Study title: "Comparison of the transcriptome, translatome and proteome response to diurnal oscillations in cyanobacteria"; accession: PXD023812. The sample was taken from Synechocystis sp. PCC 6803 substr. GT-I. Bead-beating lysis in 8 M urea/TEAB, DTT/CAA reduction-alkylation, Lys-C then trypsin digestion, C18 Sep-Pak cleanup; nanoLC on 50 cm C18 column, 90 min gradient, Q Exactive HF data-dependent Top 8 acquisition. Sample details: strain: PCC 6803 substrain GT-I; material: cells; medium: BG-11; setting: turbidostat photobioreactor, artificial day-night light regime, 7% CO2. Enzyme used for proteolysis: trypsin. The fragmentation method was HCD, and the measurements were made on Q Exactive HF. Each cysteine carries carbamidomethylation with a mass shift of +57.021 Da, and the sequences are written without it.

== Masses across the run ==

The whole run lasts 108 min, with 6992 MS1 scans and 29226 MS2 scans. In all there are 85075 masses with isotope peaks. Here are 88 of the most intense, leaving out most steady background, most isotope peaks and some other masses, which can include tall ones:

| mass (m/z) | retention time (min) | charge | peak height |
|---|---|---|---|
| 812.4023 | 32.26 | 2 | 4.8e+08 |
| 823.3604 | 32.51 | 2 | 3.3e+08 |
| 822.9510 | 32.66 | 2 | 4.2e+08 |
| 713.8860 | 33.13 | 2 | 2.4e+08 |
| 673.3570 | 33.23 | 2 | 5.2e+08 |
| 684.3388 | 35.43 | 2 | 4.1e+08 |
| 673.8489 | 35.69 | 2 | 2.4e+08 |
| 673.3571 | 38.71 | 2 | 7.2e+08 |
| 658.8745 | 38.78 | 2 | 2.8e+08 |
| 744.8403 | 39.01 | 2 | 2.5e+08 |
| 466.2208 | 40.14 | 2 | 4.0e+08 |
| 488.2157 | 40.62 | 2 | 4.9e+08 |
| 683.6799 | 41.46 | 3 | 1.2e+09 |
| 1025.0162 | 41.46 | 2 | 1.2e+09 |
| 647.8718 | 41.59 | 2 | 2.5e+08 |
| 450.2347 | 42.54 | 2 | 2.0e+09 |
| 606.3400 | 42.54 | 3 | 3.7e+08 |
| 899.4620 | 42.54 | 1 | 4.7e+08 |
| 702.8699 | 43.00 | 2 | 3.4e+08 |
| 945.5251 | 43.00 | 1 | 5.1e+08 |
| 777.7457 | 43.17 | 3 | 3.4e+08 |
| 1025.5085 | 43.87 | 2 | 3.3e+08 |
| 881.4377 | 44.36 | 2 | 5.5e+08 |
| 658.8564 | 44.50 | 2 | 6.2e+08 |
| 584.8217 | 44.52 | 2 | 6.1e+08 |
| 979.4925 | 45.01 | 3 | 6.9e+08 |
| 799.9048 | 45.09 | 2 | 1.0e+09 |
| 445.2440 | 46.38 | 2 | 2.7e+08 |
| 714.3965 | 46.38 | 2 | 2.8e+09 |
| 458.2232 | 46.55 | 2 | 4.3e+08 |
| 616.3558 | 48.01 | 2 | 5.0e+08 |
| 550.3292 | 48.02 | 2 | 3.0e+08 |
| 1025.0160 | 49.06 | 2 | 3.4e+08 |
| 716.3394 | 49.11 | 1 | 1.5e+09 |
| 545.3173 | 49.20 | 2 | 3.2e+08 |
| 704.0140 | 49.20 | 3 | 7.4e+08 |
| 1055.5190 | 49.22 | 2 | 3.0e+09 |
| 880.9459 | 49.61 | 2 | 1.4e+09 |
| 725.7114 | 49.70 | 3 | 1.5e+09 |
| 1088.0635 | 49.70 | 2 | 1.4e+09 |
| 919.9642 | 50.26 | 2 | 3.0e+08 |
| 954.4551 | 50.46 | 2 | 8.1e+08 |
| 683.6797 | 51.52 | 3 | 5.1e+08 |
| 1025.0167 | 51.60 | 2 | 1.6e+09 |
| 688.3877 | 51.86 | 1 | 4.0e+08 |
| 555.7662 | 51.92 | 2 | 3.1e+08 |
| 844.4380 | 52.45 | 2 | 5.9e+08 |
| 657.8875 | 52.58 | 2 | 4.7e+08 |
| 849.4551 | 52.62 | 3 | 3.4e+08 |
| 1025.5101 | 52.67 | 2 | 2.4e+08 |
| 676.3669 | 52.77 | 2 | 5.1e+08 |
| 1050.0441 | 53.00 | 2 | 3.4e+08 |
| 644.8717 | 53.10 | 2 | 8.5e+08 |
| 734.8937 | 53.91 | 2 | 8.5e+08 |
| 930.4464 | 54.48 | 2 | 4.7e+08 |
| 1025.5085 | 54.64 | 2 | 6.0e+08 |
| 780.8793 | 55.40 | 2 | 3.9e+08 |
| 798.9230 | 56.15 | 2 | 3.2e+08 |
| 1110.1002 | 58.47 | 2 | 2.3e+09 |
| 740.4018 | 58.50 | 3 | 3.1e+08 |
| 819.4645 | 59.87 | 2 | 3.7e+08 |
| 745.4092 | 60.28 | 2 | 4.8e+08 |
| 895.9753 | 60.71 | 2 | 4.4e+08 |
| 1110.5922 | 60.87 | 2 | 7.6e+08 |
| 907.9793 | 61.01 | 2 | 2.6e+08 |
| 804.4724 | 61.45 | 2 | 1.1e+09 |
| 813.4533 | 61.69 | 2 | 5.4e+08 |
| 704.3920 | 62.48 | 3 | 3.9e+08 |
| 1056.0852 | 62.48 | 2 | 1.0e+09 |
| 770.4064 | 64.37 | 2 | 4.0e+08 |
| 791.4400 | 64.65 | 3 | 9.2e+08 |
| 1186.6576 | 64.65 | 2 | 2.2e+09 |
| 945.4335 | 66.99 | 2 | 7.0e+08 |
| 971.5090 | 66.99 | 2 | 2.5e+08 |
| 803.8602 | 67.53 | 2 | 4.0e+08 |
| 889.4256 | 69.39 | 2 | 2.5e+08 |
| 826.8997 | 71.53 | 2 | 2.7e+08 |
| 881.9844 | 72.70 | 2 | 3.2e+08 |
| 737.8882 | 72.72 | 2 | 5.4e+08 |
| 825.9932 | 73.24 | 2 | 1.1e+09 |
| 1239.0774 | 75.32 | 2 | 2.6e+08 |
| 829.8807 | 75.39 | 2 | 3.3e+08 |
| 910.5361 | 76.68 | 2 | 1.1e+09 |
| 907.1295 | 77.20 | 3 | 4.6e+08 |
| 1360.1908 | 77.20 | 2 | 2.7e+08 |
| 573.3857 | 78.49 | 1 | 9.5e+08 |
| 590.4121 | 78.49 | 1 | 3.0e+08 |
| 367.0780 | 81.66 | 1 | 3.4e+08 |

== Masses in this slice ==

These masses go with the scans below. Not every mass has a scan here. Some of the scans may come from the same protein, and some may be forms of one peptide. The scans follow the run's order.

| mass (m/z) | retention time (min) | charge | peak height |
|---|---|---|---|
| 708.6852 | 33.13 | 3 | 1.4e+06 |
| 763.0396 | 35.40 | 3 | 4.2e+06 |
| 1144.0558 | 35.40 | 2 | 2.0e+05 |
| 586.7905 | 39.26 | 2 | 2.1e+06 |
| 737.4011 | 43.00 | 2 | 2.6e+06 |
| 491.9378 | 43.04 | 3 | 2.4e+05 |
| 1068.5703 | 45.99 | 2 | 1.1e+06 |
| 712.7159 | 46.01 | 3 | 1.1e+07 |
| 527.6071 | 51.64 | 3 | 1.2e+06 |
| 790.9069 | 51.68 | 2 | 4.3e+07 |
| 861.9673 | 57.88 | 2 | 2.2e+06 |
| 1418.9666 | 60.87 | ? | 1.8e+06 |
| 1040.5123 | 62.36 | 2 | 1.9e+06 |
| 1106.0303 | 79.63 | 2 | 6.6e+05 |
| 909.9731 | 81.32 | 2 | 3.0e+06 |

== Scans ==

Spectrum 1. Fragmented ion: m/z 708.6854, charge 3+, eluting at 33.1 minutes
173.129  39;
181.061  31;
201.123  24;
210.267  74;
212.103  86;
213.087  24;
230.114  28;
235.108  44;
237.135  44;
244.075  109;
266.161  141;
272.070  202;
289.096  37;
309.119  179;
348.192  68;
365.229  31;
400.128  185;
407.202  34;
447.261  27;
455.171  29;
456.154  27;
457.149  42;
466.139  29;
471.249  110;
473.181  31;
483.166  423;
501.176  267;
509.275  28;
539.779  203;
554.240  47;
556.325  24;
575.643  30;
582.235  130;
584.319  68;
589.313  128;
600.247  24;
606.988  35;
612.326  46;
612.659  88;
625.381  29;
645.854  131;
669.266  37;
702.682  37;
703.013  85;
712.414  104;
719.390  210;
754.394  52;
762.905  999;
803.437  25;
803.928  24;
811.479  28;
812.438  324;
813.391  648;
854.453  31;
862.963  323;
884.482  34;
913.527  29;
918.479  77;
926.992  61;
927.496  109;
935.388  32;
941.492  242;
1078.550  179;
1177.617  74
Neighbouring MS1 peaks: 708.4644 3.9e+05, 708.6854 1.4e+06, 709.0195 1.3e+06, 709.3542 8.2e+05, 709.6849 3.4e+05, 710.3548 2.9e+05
Best hit: (pyro)-QCQTVSFIVHKPNQNQGR (very high, 99%)
Protein: Ribulose bisphosphate carboxylase small subunit (cbbS, P54206)
What each peak is:
| m/z | ion |
|---|---|
| 173.129 | internal-TV-CO |
| 201.123 | internal-TV |
| 212.103 | internal-PN |
| 230.114 | internal-QT |
| 235.108 | internal-SF |
| 237.135 | internal-VH |
| 244.075 | a2+ |
| 266.161 | internal-HK |
| 272.070 | b2+ |
| 289.096 | internal-CQ |
| 348.192 | internal-SFI |
| 365.229 | internal-VHK |
| 400.128 | b3+ |
| 407.202 | y7++ |
| 447.261 | internal-VSFI |
| 471.249 | y8++ |
| 473.181 | a4+ |
| 483.166 | b4-H2O+ |
| 501.176 | b4+ |
| 539.779 | y9++ |
| 575.643 | y15+++ |
| 582.235 | b5-H2O+ |
| 589.313 | y10++ |
| 600.247 | b5+ |
| 645.854 | y11++ |
| 669.266 | b6-H2O+ |
| 702.682 | precursor-H2O+++ |
| 703.013 | precursor-NH3+++ |
| 719.390 | y12++ |
| 754.394 | y13-NH3++ |
| 762.905 | y13++ |
| 803.437 | y14-H2O++ |
| 803.928 | y14-NH3++ |
| 812.438 | y14++ |
| 813.391 | y7+ |
| 854.453 | y15-NH3++ |
| 862.963 | y15++ |
| 918.479 | y16-NH3++ |
| 926.992 | y16++ |
| 927.496 | y16++ isotope |
| 941.492 | y8+ |
| 1078.550 | y9+ |
| 1177.617 | y10+ |

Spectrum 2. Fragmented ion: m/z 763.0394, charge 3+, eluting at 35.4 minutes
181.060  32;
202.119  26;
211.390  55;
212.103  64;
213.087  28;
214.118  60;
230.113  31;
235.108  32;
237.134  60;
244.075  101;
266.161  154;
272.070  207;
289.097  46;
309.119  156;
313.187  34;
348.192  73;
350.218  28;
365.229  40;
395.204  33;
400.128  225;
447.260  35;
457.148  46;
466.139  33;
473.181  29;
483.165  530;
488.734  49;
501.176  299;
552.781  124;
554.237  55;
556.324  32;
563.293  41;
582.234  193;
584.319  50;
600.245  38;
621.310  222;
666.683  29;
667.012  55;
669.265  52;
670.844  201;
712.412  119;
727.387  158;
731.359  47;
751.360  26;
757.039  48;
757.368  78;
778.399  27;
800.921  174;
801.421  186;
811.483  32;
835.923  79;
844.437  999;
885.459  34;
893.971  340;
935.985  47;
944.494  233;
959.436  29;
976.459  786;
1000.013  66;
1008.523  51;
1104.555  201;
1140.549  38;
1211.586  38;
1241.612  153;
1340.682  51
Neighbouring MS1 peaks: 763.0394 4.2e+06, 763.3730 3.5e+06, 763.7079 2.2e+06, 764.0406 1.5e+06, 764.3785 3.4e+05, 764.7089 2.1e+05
Against scan 1, the neutral mass is about 163.06 Da heavier. Recurring here: that scan's b2+, b3+, b4+ and b5+. Shifted by that mass, divided by the ion's charge: scan 1's y7+ to 976.459 (y8+ here), y7++ to 488.734 (y8++ here), y8+ to 1104.555 (y9+ here), y8++ to 552.781 (y9++ here), y9+ to 1241.612 (y10+ here).
Best hit: (pyro)-QCQTVSFIVHKPNQNQGRY (very high, 99%)
Protein: Ribulose bisphosphate carboxylase small subunit (cbbS, P54206)
What each peak is:
| m/z | ion |
|---|---|
| 202.119 | internal-QT-CO |
| 212.103 | internal-PN |
| 230.113 | internal-QT |
| 235.108 | internal-SF |
| 237.134 | internal-VH |
| 244.075 | a2+ |
| 266.161 | internal-HK |
| 272.070 | b2+ |
| 289.097 | internal-CQ |
| 348.192 | internal-SFI |
| 350.218 | internal-IVH |
| 365.229 | internal-VHK |
| 395.204 | y3+ |
| 400.128 | b3+ |
| 447.260 | internal-VSFI |
| 473.181 | a4+ |
| 483.165 | b4-H2O+ |
| 488.734 | y8++ |
| 501.176 | b4+ |
| 552.781 | y9++ |
| 582.234 | b5-H2O+ |
| 600.245 | b5+ |
| 621.310 | y10++ |
| 669.265 | b6-H2O+ |
| 670.844 | y11++ |
| 727.387 | y12++ |
| 757.039 | precursor-H2O+++ |
| 757.368 | precursor-NH3+++ |
| 800.921 | y13++ |
| 801.421 | y13++ isotope |
| 835.923 | y14-NH3++ |
| 844.437 | y14++ |
| 885.459 | y15-NH3++ |
| 893.971 | y15++ |
| 935.985 | y16-NH3++ |
| 944.494 | y16++ |
| 959.436 | y8-NH3+ |
| 976.459 | y8+ |
| 1000.013 | y17-NH3++ |
| 1008.523 | y17++ |
| 1104.555 | y9+ |
| 1241.612 | y10+ |
| 1340.682 | y11+ |

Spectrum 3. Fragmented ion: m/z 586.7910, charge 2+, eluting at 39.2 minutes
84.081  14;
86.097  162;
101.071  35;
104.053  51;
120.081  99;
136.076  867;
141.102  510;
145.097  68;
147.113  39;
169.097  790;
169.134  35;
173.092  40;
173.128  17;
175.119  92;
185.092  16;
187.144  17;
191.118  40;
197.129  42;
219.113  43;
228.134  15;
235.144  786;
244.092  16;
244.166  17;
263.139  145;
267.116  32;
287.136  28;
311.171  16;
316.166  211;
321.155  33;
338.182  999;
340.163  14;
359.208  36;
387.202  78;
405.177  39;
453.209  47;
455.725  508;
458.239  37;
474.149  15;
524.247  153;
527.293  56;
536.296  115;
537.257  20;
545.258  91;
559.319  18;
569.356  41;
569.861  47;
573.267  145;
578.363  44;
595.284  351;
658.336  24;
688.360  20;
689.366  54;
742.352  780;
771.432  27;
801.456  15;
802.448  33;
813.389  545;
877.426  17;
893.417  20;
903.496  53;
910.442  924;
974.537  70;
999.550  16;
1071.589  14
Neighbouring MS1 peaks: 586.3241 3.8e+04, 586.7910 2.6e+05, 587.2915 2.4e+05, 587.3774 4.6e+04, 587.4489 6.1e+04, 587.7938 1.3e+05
Best hit: VYPAFAADYR (very high, 99%)
Protein: Sll0553 protein (sll0553, Q55390)
What each peak is:
| m/z | ion |
|---|---|
| 120.081 | Imm-F |
| 136.076 | Imm-Y |
| 141.102 | internal-PA-CO |
| 169.097 | internal-PA |
| 175.119 | y1+ |
| 191.118 | internal-AF-CO |
| 219.113 | internal-AF |
| 235.144 | a2+ |
| 263.139 | b2+ |
| 316.166 | internal-PAF |
| 321.155 | y2-NH3+ |
| 338.182 | y2+ |
| 387.202 | internal-PAFA |
| 405.177 | internal-FAAD |
| 453.209 | y3+ |
| 455.725 | y8++ |
| 458.239 | internal-PAFAA |
| 524.247 | y4+ |
| 537.257 | y9++ |
| 573.267 | internal-PAFAAD |
| 595.284 | y5+ |
| 742.352 | y6+ |
| 813.389 | y7+ |
| 893.417 | y8-NH3+ |
| 910.442 | y8+ |

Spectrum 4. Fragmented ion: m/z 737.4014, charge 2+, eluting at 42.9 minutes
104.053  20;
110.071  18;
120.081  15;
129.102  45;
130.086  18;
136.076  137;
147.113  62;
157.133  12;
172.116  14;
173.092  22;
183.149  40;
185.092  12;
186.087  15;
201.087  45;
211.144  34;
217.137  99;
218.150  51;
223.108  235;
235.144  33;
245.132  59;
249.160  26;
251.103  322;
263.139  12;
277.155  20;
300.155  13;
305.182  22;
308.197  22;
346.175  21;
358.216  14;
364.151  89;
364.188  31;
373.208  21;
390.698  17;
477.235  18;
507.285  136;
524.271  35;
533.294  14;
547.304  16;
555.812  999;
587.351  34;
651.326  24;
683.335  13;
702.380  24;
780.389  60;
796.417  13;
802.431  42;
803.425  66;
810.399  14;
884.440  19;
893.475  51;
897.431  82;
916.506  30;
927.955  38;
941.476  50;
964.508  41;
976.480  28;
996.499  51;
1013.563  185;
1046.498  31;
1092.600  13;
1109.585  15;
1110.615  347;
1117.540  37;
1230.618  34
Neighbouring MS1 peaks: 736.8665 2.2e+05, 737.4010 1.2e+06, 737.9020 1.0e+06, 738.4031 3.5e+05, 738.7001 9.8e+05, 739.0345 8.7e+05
Best hit: SYLPPLTDQQIAK (very high, 99%)
Protein: Ribulose bisphosphate carboxylase small subunit (cbbS, P54206)
What each peak is:
| m/z | ion |
|---|---|
| 129.102 | y1-H2O+ |
| 130.086 | y1-NH3+ |
| 136.076 | Imm-Y |
| 147.113 | y1+ |
| 183.149 | internal-LP-CO |
| 211.144 | internal-LP |
| 218.150 | y2+ |
| 223.108 | a2+ |
| 249.160 | internal-YL-CO |
| 251.103 | b2+ |
| 277.155 | internal-YL |
| 308.197 | internal-LPP |
| 346.175 | b3-H2O+ |
| 364.188 | b3+ |
| 507.285 | y9++ |
| 524.271 | internal-PPLTD |
| 547.304 | y10-NH3++ |
| 555.812 | y10++ |
| 587.351 | y5+ |
| 683.335 | internal-PLTDQQ |
| 702.380 | y6+ |
| 803.425 | y7+ |
| 916.506 | y8+ |
| 1013.563 | y9+ |
| 1092.600 | y10-H2O+ |
| 1110.615 | y10+ |

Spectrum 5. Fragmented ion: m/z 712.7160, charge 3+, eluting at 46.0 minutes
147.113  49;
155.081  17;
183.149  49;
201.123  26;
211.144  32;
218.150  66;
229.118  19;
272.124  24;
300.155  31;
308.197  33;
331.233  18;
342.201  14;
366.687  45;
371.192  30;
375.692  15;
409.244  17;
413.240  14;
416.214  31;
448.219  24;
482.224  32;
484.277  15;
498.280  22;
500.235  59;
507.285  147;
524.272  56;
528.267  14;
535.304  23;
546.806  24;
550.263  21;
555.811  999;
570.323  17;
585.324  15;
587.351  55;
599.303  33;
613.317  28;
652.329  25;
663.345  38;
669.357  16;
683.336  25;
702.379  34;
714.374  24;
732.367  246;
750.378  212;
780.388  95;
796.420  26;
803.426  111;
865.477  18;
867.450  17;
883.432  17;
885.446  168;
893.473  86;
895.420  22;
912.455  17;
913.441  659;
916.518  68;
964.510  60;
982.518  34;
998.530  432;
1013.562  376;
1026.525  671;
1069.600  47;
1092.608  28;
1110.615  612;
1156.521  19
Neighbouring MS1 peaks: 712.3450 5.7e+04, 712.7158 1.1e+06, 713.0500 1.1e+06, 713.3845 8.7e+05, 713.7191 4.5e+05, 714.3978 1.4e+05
Against scan 4, the neutral mass is about 662.34 Da heavier. Shared peaks include scan 4's y5+, y6+, y7+, y8+, y9+, y9++, y10+ and y10++. Shifted by that mass: that scan's b2+ to 913.441 (b7+ here), b3+ to 1026.525 (b8+ here).
Best hit: RYETLSYLPPLTDQQIAK (very high, 99%)
Protein: Ribulose bisphosphate carboxylase small subunit (cbbS, P54206)
What each peak is:
| m/z | ion |
|---|---|
| 147.113 | y1+ |
| 183.149 | internal-LP-CO |
| 201.123 | y2-NH3+ |
| 211.144 | internal-LP |
| 218.150 | y2+ |
| 308.197 | internal-LPP |
| 331.233 | y3+ |
| 366.687 | b6-H2O++ |
| 375.692 | b6++ |
| 409.244 | internal-PPLT |
| 448.219 | b7-H2O++ |
| 498.280 | y9-H2O++ |
| 507.285 | y9++ |
| 524.272 | internal-PPLTD |
| 546.806 | y10-H2O++ |
| 550.263 | b4+ |
| 555.811 | y10++ |
| 570.323 | y5-NH3+ |
| 587.351 | y5+ |
| 652.329 | internal-PPLTDQ |
| 663.345 | b5+ |
| 683.336 | internal-PLTDQQ |
| 702.379 | y6+ |
| 732.367 | b6-H2O+ |
| 750.378 | b6+ |
| 803.426 | y7+ |
| 885.446 | a7+ |
| 913.441 | b7+ |
| 916.518 | y8+ |
| 998.530 | a8+ |
| 1013.562 | y9+ |
| 1026.525 | b8+ |
| 1092.608 | y10-H2O+ |
| 1110.615 | y10+ |

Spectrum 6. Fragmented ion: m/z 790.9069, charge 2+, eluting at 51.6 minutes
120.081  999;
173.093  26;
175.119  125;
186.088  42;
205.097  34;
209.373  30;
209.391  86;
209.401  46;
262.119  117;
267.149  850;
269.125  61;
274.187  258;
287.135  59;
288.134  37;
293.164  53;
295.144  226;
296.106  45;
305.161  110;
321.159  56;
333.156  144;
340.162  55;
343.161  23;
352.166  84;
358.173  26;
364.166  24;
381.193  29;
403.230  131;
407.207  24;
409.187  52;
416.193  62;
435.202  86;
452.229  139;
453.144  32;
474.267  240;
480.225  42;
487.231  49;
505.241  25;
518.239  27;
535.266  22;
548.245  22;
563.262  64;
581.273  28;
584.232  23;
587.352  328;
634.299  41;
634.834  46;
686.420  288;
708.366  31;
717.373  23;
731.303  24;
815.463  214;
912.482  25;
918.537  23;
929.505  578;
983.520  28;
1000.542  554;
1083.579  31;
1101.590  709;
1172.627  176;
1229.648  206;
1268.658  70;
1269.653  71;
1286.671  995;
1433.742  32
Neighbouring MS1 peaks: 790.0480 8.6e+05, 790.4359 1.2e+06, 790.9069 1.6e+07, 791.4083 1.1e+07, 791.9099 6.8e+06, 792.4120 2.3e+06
Best hit: FFGGATANEVLAEVR (very high, 99%)
Protein: Ribulose bisphosphate carboxylase small subunit (cbbS, P54206)
What each peak is:
| m/z | ion |
|---|---|
| 120.081 | Imm-F |
| 173.093 | internal-AT |
| 175.119 | y1+ |
| 186.088 | internal-AN |
| 205.097 | internal-FG |
| 262.119 | internal-FGG |
| 267.149 | a2+ |
| 269.125 | internal-TAN-H2O |
| 274.187 | y2+ |
| 287.135 | internal-TAN |
| 295.144 | b2+ |
| 333.156 | internal-FGGA |
| 343.161 | internal-NEV |
| 352.166 | b3+ |
| 358.173 | internal-ATAN |
| 381.193 | a4+ |
| 403.230 | y3+ |
| 409.187 | b4+ |
| 452.229 | a5+ |
| 474.267 | y4+ |
| 480.225 | b5+ |
| 563.262 | b6-H2O+ |
| 581.273 | b6+ |
| 587.352 | y5+ |
| 634.299 | b7-H2O+ |
| 634.834 | y13-H2O++ |
| 686.420 | y6+ |
| 708.366 | y14-H2O++ |
| 717.373 | y14++ |
| 815.463 | y7+ |
| 912.482 | y8-NH3+ |
| 929.505 | y8+ |
| 983.520 | y9-NH3+ |
| 1000.542 | y9+ |
| 1083.579 | y10-H2O+ |
| 1101.590 | y10+ |
| 1172.627 | y11+ |
| 1229.648 | y12+ |
| 1268.658 | y13-H2O+ |
| 1269.653 | y13-NH3+ |
| 1286.671 | y13+ |
| 1433.742 | y14+ |

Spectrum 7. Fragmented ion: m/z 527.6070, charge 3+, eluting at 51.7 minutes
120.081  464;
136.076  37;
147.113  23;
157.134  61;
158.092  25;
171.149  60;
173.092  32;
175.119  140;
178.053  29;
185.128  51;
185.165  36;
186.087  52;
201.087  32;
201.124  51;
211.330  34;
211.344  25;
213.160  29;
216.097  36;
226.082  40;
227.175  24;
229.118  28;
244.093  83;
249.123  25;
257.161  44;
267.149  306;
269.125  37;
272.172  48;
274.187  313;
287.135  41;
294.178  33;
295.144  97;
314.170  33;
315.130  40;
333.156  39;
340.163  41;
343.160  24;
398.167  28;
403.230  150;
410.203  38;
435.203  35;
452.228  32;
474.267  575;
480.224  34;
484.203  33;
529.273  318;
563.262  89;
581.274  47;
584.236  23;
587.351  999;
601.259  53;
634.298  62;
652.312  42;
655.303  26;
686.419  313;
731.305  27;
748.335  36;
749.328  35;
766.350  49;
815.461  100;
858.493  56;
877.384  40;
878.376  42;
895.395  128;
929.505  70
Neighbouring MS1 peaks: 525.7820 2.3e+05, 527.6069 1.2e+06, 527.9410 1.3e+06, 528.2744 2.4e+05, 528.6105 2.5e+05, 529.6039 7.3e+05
The same neutral mass as scan 6, in a different charge state and at about the same time. Shared peaks include that scan's y1+, y2+, y3+, y4+, y5+, y6+, y7+ and y8+.
Best hit: FFGGATANEVLAEVR (very high, 99%)
Protein: Ribulose bisphosphate carboxylase small subunit (cbbS, P54206)
What each peak is:
| m/z | ion |
|---|---|
| 120.081 | Imm-F |
| 157.134 | internal-LA-CO |
| 158.092 | y1-NH3+ |
| 173.092 | internal-AT |
| 175.119 | y1+ |
| 185.128 | internal-LA |
| 185.165 | internal-VL-CO |
| 186.087 | internal-AN |
| 201.087 | internal-AE |
| 201.124 | internal-EV-CO |
| 213.160 | internal-VL |
| 216.097 | internal-NE-CO |
| 226.082 | internal-NE-H2O |
| 229.118 | internal-EV |
| 244.093 | internal-NE |
| 257.161 | y2-NH3+ |
| 267.149 | a2+ |
| 269.125 | internal-TAN-H2O |
| 274.187 | y2+ |
| 287.135 | internal-TAN |
| 294.178 | y5++ |
| 295.144 | b2+ |
| 314.170 | internal-LAE |
| 315.130 | internal-ANE |
| 333.156 | internal-FGGA |
| 343.160 | internal-NEV |
| 403.230 | y3+ |
| 452.228 | a5+ |
| 474.267 | y4+ |
| 480.224 | b5+ |
| 563.262 | b6-H2O+ |
| 581.274 | b6+ |
| 587.351 | y5+ |
| 634.298 | b7-H2O+ |
| 652.312 | b7+ |
| 686.419 | y6+ |
| 748.335 | b8-H2O+ |
| 749.328 | b8-NH3+ |
| 766.350 | b8+ |
| 815.461 | y7+ |
| 877.384 | b9-H2O+ |
| 878.376 | b9-NH3+ |
| 895.395 | b9+ |
| 929.505 | y8+ |

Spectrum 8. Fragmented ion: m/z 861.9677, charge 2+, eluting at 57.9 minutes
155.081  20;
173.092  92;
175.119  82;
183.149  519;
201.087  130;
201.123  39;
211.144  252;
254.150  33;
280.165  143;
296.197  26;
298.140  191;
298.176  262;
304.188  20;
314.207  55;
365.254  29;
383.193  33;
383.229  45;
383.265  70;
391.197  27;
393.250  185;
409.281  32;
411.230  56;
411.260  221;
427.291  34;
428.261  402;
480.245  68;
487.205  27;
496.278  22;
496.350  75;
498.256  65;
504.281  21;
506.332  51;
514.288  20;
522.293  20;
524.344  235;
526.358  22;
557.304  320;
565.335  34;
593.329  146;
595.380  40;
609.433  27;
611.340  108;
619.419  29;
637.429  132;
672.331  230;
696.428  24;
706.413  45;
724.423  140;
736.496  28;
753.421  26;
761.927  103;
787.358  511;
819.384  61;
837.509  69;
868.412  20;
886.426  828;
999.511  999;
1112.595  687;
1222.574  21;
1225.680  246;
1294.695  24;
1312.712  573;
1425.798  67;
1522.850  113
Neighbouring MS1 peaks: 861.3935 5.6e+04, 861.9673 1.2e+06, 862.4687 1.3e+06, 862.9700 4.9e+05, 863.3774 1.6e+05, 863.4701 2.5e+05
Best hit: AEPISLLLVDDEPGVR (very high, 99%)
Protein: Response regulator Rre1 (rre1, P72781)
What each peak is:
| m/z | ion |
|---|---|
| 155.081 | internal-PG |
| 173.092 | a2+ |
| 175.119 | y1+ |
| 183.149 | internal-PI-CO |
| 201.087 | b2+ |
| 201.123 | internal-IS |
| 211.144 | internal-PI |
| 254.150 | internal-PGV |
| 280.165 | internal-PIS-H2O |
| 296.197 | internal-ISL-H2O |
| 298.140 | b3+ |
| 298.176 | internal-PIS |
| 314.207 | internal-ISL |
| 383.193 | internal-EPGV |
| 411.260 | internal-PISL |
| 427.291 | internal-ISLL |
| 428.261 | y4+ |
| 480.245 | b5-H2O+ |
| 498.256 | b5+ |
| 524.344 | internal-PISLL |
| 557.304 | y5+ |
| 593.329 | b6-H2O+ |
| 611.340 | b6+ |
| 637.429 | internal-PISLLL |
| 672.331 | y6+ |
| 696.428 | a7+ |
| 706.413 | b7-H2O+ |
| 724.423 | b7+ |
| 753.421 | y14-NH3++ |
| 761.927 | y14++ |
| 787.358 | y7+ |
| 837.509 | b8+ |
| 868.412 | y8-H2O+ |
| 886.426 | y8+ |
| 999.511 | y9+ |
| 1112.595 | y10+ |
| 1225.680 | y11+ |
| 1294.695 | y12-H2O+ |
| 1312.712 | y12+ |
| 1425.798 | y13+ |
| 1522.850 | y14+ |

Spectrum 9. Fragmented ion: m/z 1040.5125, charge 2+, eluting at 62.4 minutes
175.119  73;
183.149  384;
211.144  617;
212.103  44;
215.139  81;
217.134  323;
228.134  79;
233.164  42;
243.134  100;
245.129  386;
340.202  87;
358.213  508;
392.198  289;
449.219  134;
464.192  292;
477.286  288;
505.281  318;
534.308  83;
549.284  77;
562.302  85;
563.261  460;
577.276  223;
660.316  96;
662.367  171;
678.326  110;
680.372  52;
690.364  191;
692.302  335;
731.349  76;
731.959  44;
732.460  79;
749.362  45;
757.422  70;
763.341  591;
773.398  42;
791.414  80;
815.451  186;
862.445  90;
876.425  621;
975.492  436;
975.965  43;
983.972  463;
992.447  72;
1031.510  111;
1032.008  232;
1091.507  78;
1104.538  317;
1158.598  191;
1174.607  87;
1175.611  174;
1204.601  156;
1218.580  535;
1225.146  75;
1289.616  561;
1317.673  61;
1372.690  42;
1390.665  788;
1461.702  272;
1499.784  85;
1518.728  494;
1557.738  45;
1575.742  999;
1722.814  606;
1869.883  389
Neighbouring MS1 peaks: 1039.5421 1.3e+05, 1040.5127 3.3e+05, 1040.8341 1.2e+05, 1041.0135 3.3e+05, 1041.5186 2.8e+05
Best hit: LPFFGGATANEVLAEVREC (very high, 99%)
Protein: Ribulose bisphosphate carboxylase small subunit (cbbS, P54206)
What each peak is:
| m/z | ion |
|---|---|
| 183.149 | a2+ |
| 211.144 | b2+ |
| 217.134 | internal-PF-CO |
| 245.129 | internal-PF |
| 340.202 | b3-H2O+ |
| 358.213 | b3+ |
| 392.198 | internal-PFF |
| 449.219 | internal-PFFG |
| 464.192 | y3+ |
| 477.286 | a4+ |
| 505.281 | b4+ |
| 534.308 | a5+ |
| 562.302 | b5+ |
| 563.261 | y4+ |
| 577.276 | internal-PFFGGA |
| 662.367 | a7+ |
| 690.364 | b7+ |
| 692.302 | y5+ |
| 731.349 | y13++ |
| 763.341 | y6+ |
| 773.398 | b8-H2O+ |
| 791.414 | b8+ |
| 862.445 | b9+ |
| 876.425 | y7+ |
| 975.492 | y8+ |
| 983.972 | y18++ |
| 1031.510 | precursor-H2O++ |
| 1032.008 | precursor-NH3++ |
| 1104.538 | y9+ |
| 1204.601 | b12+ |
| 1218.580 | y10+ |
| 1289.616 | y11+ |
| 1390.665 | y12+ |
| 1461.702 | y13+ |
| 1518.728 | y14+ |
| 1557.738 | y15-H2O+ |
| 1575.742 | y15+ |
| 1722.814 | y16+ |
| 1869.883 | y17+ |

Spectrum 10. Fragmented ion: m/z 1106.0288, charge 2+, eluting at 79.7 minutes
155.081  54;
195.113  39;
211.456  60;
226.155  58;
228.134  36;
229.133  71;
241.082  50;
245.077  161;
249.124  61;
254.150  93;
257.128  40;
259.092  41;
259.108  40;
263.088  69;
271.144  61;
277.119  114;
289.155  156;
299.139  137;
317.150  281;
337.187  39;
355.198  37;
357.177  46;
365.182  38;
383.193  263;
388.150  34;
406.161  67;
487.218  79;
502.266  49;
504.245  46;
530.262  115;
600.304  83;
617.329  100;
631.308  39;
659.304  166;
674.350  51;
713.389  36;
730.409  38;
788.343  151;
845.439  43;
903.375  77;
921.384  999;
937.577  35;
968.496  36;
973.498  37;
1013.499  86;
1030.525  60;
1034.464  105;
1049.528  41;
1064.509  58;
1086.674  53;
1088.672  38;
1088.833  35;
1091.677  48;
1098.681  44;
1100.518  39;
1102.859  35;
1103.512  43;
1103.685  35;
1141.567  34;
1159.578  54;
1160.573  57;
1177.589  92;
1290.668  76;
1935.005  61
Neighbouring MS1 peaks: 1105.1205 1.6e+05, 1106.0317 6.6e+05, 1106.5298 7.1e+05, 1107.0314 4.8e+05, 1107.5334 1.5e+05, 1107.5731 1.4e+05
Best hit: QVEFLLDQGFIPGVEFEED (very high, 99%)
Protein: Ribulose bisphosphate carboxylase small subunit (cbbS, P54206)
What each peak is:
| m/z | ion |
|---|---|
| 155.081 | internal-PG |
| 228.134 | b2+ |
| 241.082 | internal-EE-H2O |
| 245.077 | y2-H2O+ |
| 249.124 | internal-EF-CO |
| 254.150 | internal-PGV |
| 259.092 | internal-EE |
| 259.108 | internal-EF-H2O |
| 263.088 | y2+ |
| 277.119 | internal-EF |
| 357.177 | b3+ |
| 383.193 | internal-PGVE |
| 388.150 | internal-EFE-H2O |
| 406.161 | internal-EFE |
| 487.218 | b4-NH3+ |
| 504.245 | b4+ |
| 530.262 | internal-PGVEF |
| 600.304 | b5-NH3+ |
| 617.329 | b5+ |
| 659.304 | internal-PGVEFE |
| 713.389 | b6-NH3+ |
| 730.409 | b6+ |
| 845.439 | b7+ |
| 903.375 | y8-H2O+ |
| 921.384 | y8+ |
| 973.498 | b8+ |
| 1013.499 | b9-NH3+ |
| 1030.525 | b9+ |
| 1034.464 | y9+ |
| 1159.578 | b10-H2O+ |
| 1160.573 | b10-H2O+ isotope |
| 1177.589 | b10+ |
| 1290.668 | b11+ |

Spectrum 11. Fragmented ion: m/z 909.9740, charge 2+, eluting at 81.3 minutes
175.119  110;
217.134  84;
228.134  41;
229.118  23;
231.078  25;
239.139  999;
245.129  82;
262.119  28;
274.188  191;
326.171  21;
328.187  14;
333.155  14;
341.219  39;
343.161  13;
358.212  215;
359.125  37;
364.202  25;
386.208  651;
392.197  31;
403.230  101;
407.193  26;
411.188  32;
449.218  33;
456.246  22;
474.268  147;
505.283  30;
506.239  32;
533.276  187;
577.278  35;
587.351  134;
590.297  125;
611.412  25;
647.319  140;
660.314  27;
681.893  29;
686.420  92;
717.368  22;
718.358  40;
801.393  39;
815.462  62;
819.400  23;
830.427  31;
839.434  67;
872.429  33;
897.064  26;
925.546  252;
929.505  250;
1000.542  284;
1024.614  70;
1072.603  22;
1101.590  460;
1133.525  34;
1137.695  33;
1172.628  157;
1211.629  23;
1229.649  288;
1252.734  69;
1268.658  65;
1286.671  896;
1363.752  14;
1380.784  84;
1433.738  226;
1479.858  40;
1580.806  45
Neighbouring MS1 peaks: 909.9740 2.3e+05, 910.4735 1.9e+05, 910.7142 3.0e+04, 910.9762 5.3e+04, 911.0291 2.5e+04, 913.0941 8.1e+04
Compared with scan 6, this peptide measures about 238.13 Da heavier. Shared peaks include that scan's y8+, y9+, y10+, y11+, y12+, y13+, y14+ and y14++. Moved by the same mass: scan 6's b2+ to 533.276 (b4+ here), b3+ to 590.297 (b5+ here), b4+ to 647.319 (b6+ here), b5+ to 718.358 (b7+ here), b6+ to 819.400 (b8+ here).
Best hit: (fo)-LPFFGGATANEVLAEVR (high, 90%)
Protein: Ribulose bisphosphate carboxylase small subunit (cbbS, P54206)
What each peak is:
| m/z | ion |
|---|---|
| 175.119 | y1+ |
| 217.134 | internal-PF-CO |
| 229.118 | internal-EV |
| 239.139 | b2+ |
| 245.129 | internal-PF |
| 262.119 | internal-FGG |
| 274.188 | y2+ |
| 333.155 | internal-FGGA |
| 343.161 | internal-NEV |
| 358.212 | a3+ |
| 386.208 | b3+ |
| 392.197 | internal-PFF |
| 403.230 | y3+ |
| 449.218 | internal-PFFG |
| 456.246 | internal-NEVL |
| 474.268 | y4+ |
| 505.283 | a4+ |
| 506.239 | internal-PFFGG |
| 533.276 | b4+ |
| 577.278 | internal-PFFGGA |
| 587.351 | y5+ |
| 590.297 | b5+ |
| 647.319 | b6+ |
| 686.420 | y6+ |
| 717.368 | y14++ |
| 718.358 | b7+ |
| 801.393 | b8-H2O+ |
| 815.462 | y7+ |
| 819.400 | b8+ |
| 830.427 | y16-H2O++ |
| 839.434 | y16++ |
| 872.429 | b9-H2O+ |
| 929.505 | y8+ |
| 1000.542 | y9+ |
| 1101.590 | y10+ |
| 1133.525 | b11+ |
| 1172.628 | y11+ |
| 1211.629 | y12-H2O+ |
| 1229.649 | y12+ |
| 1268.658 | y13-H2O+ |
| 1286.671 | y13+ |
| 1433.738 | y14+ |
| 1580.806 | y15+ |

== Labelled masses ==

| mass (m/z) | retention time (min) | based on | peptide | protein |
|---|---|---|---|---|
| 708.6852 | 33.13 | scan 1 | (pyro)-QCQTVSFIVHKPNQNQGR | cbbS |
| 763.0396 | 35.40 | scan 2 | (pyro)-QCQTVSFIVHKPNQNQGRY | cbbS |
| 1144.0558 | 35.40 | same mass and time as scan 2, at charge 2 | (pyro)-QCQTVSFIVHKPNQNQGRY | cbbS |
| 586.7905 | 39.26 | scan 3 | VYPAFAADYR | Sll0553 protein (Q55390) |
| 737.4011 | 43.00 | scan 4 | SYLPPLTDQQIAK | cbbS |
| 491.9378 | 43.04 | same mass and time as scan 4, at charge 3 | SYLPPLTDQQIAK | cbbS |
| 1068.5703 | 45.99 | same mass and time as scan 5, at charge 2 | RYETLSYLPPLTDQQIAK | cbbS |
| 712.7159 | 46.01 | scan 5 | RYETLSYLPPLTDQQIAK | cbbS |
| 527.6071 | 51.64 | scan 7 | FFGGATANEVLAEVR | cbbS |
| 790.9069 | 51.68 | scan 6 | FFGGATANEVLAEVR | cbbS |
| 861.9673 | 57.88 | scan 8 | AEPISLLLVDDEPGVR | rre1 |
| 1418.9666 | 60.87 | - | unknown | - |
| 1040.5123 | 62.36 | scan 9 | LPFFGGATANEVLAEVREC | cbbS |
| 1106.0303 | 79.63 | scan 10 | QVEFLLDQGFIPGVEFEED | cbbS |
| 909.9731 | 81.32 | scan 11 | (fo)-LPFFGGATANEVLAEVR | cbbS |

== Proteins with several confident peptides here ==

- Scans 1, 2, 4, 5, 6, 7, 9, 10 and 11: 8 peptides of Ribulose bisphosphate carboxylase small subunit (cbbS, P54206). These scans cover residues 9-45, 58-76 and 95-113 of its 113 residues.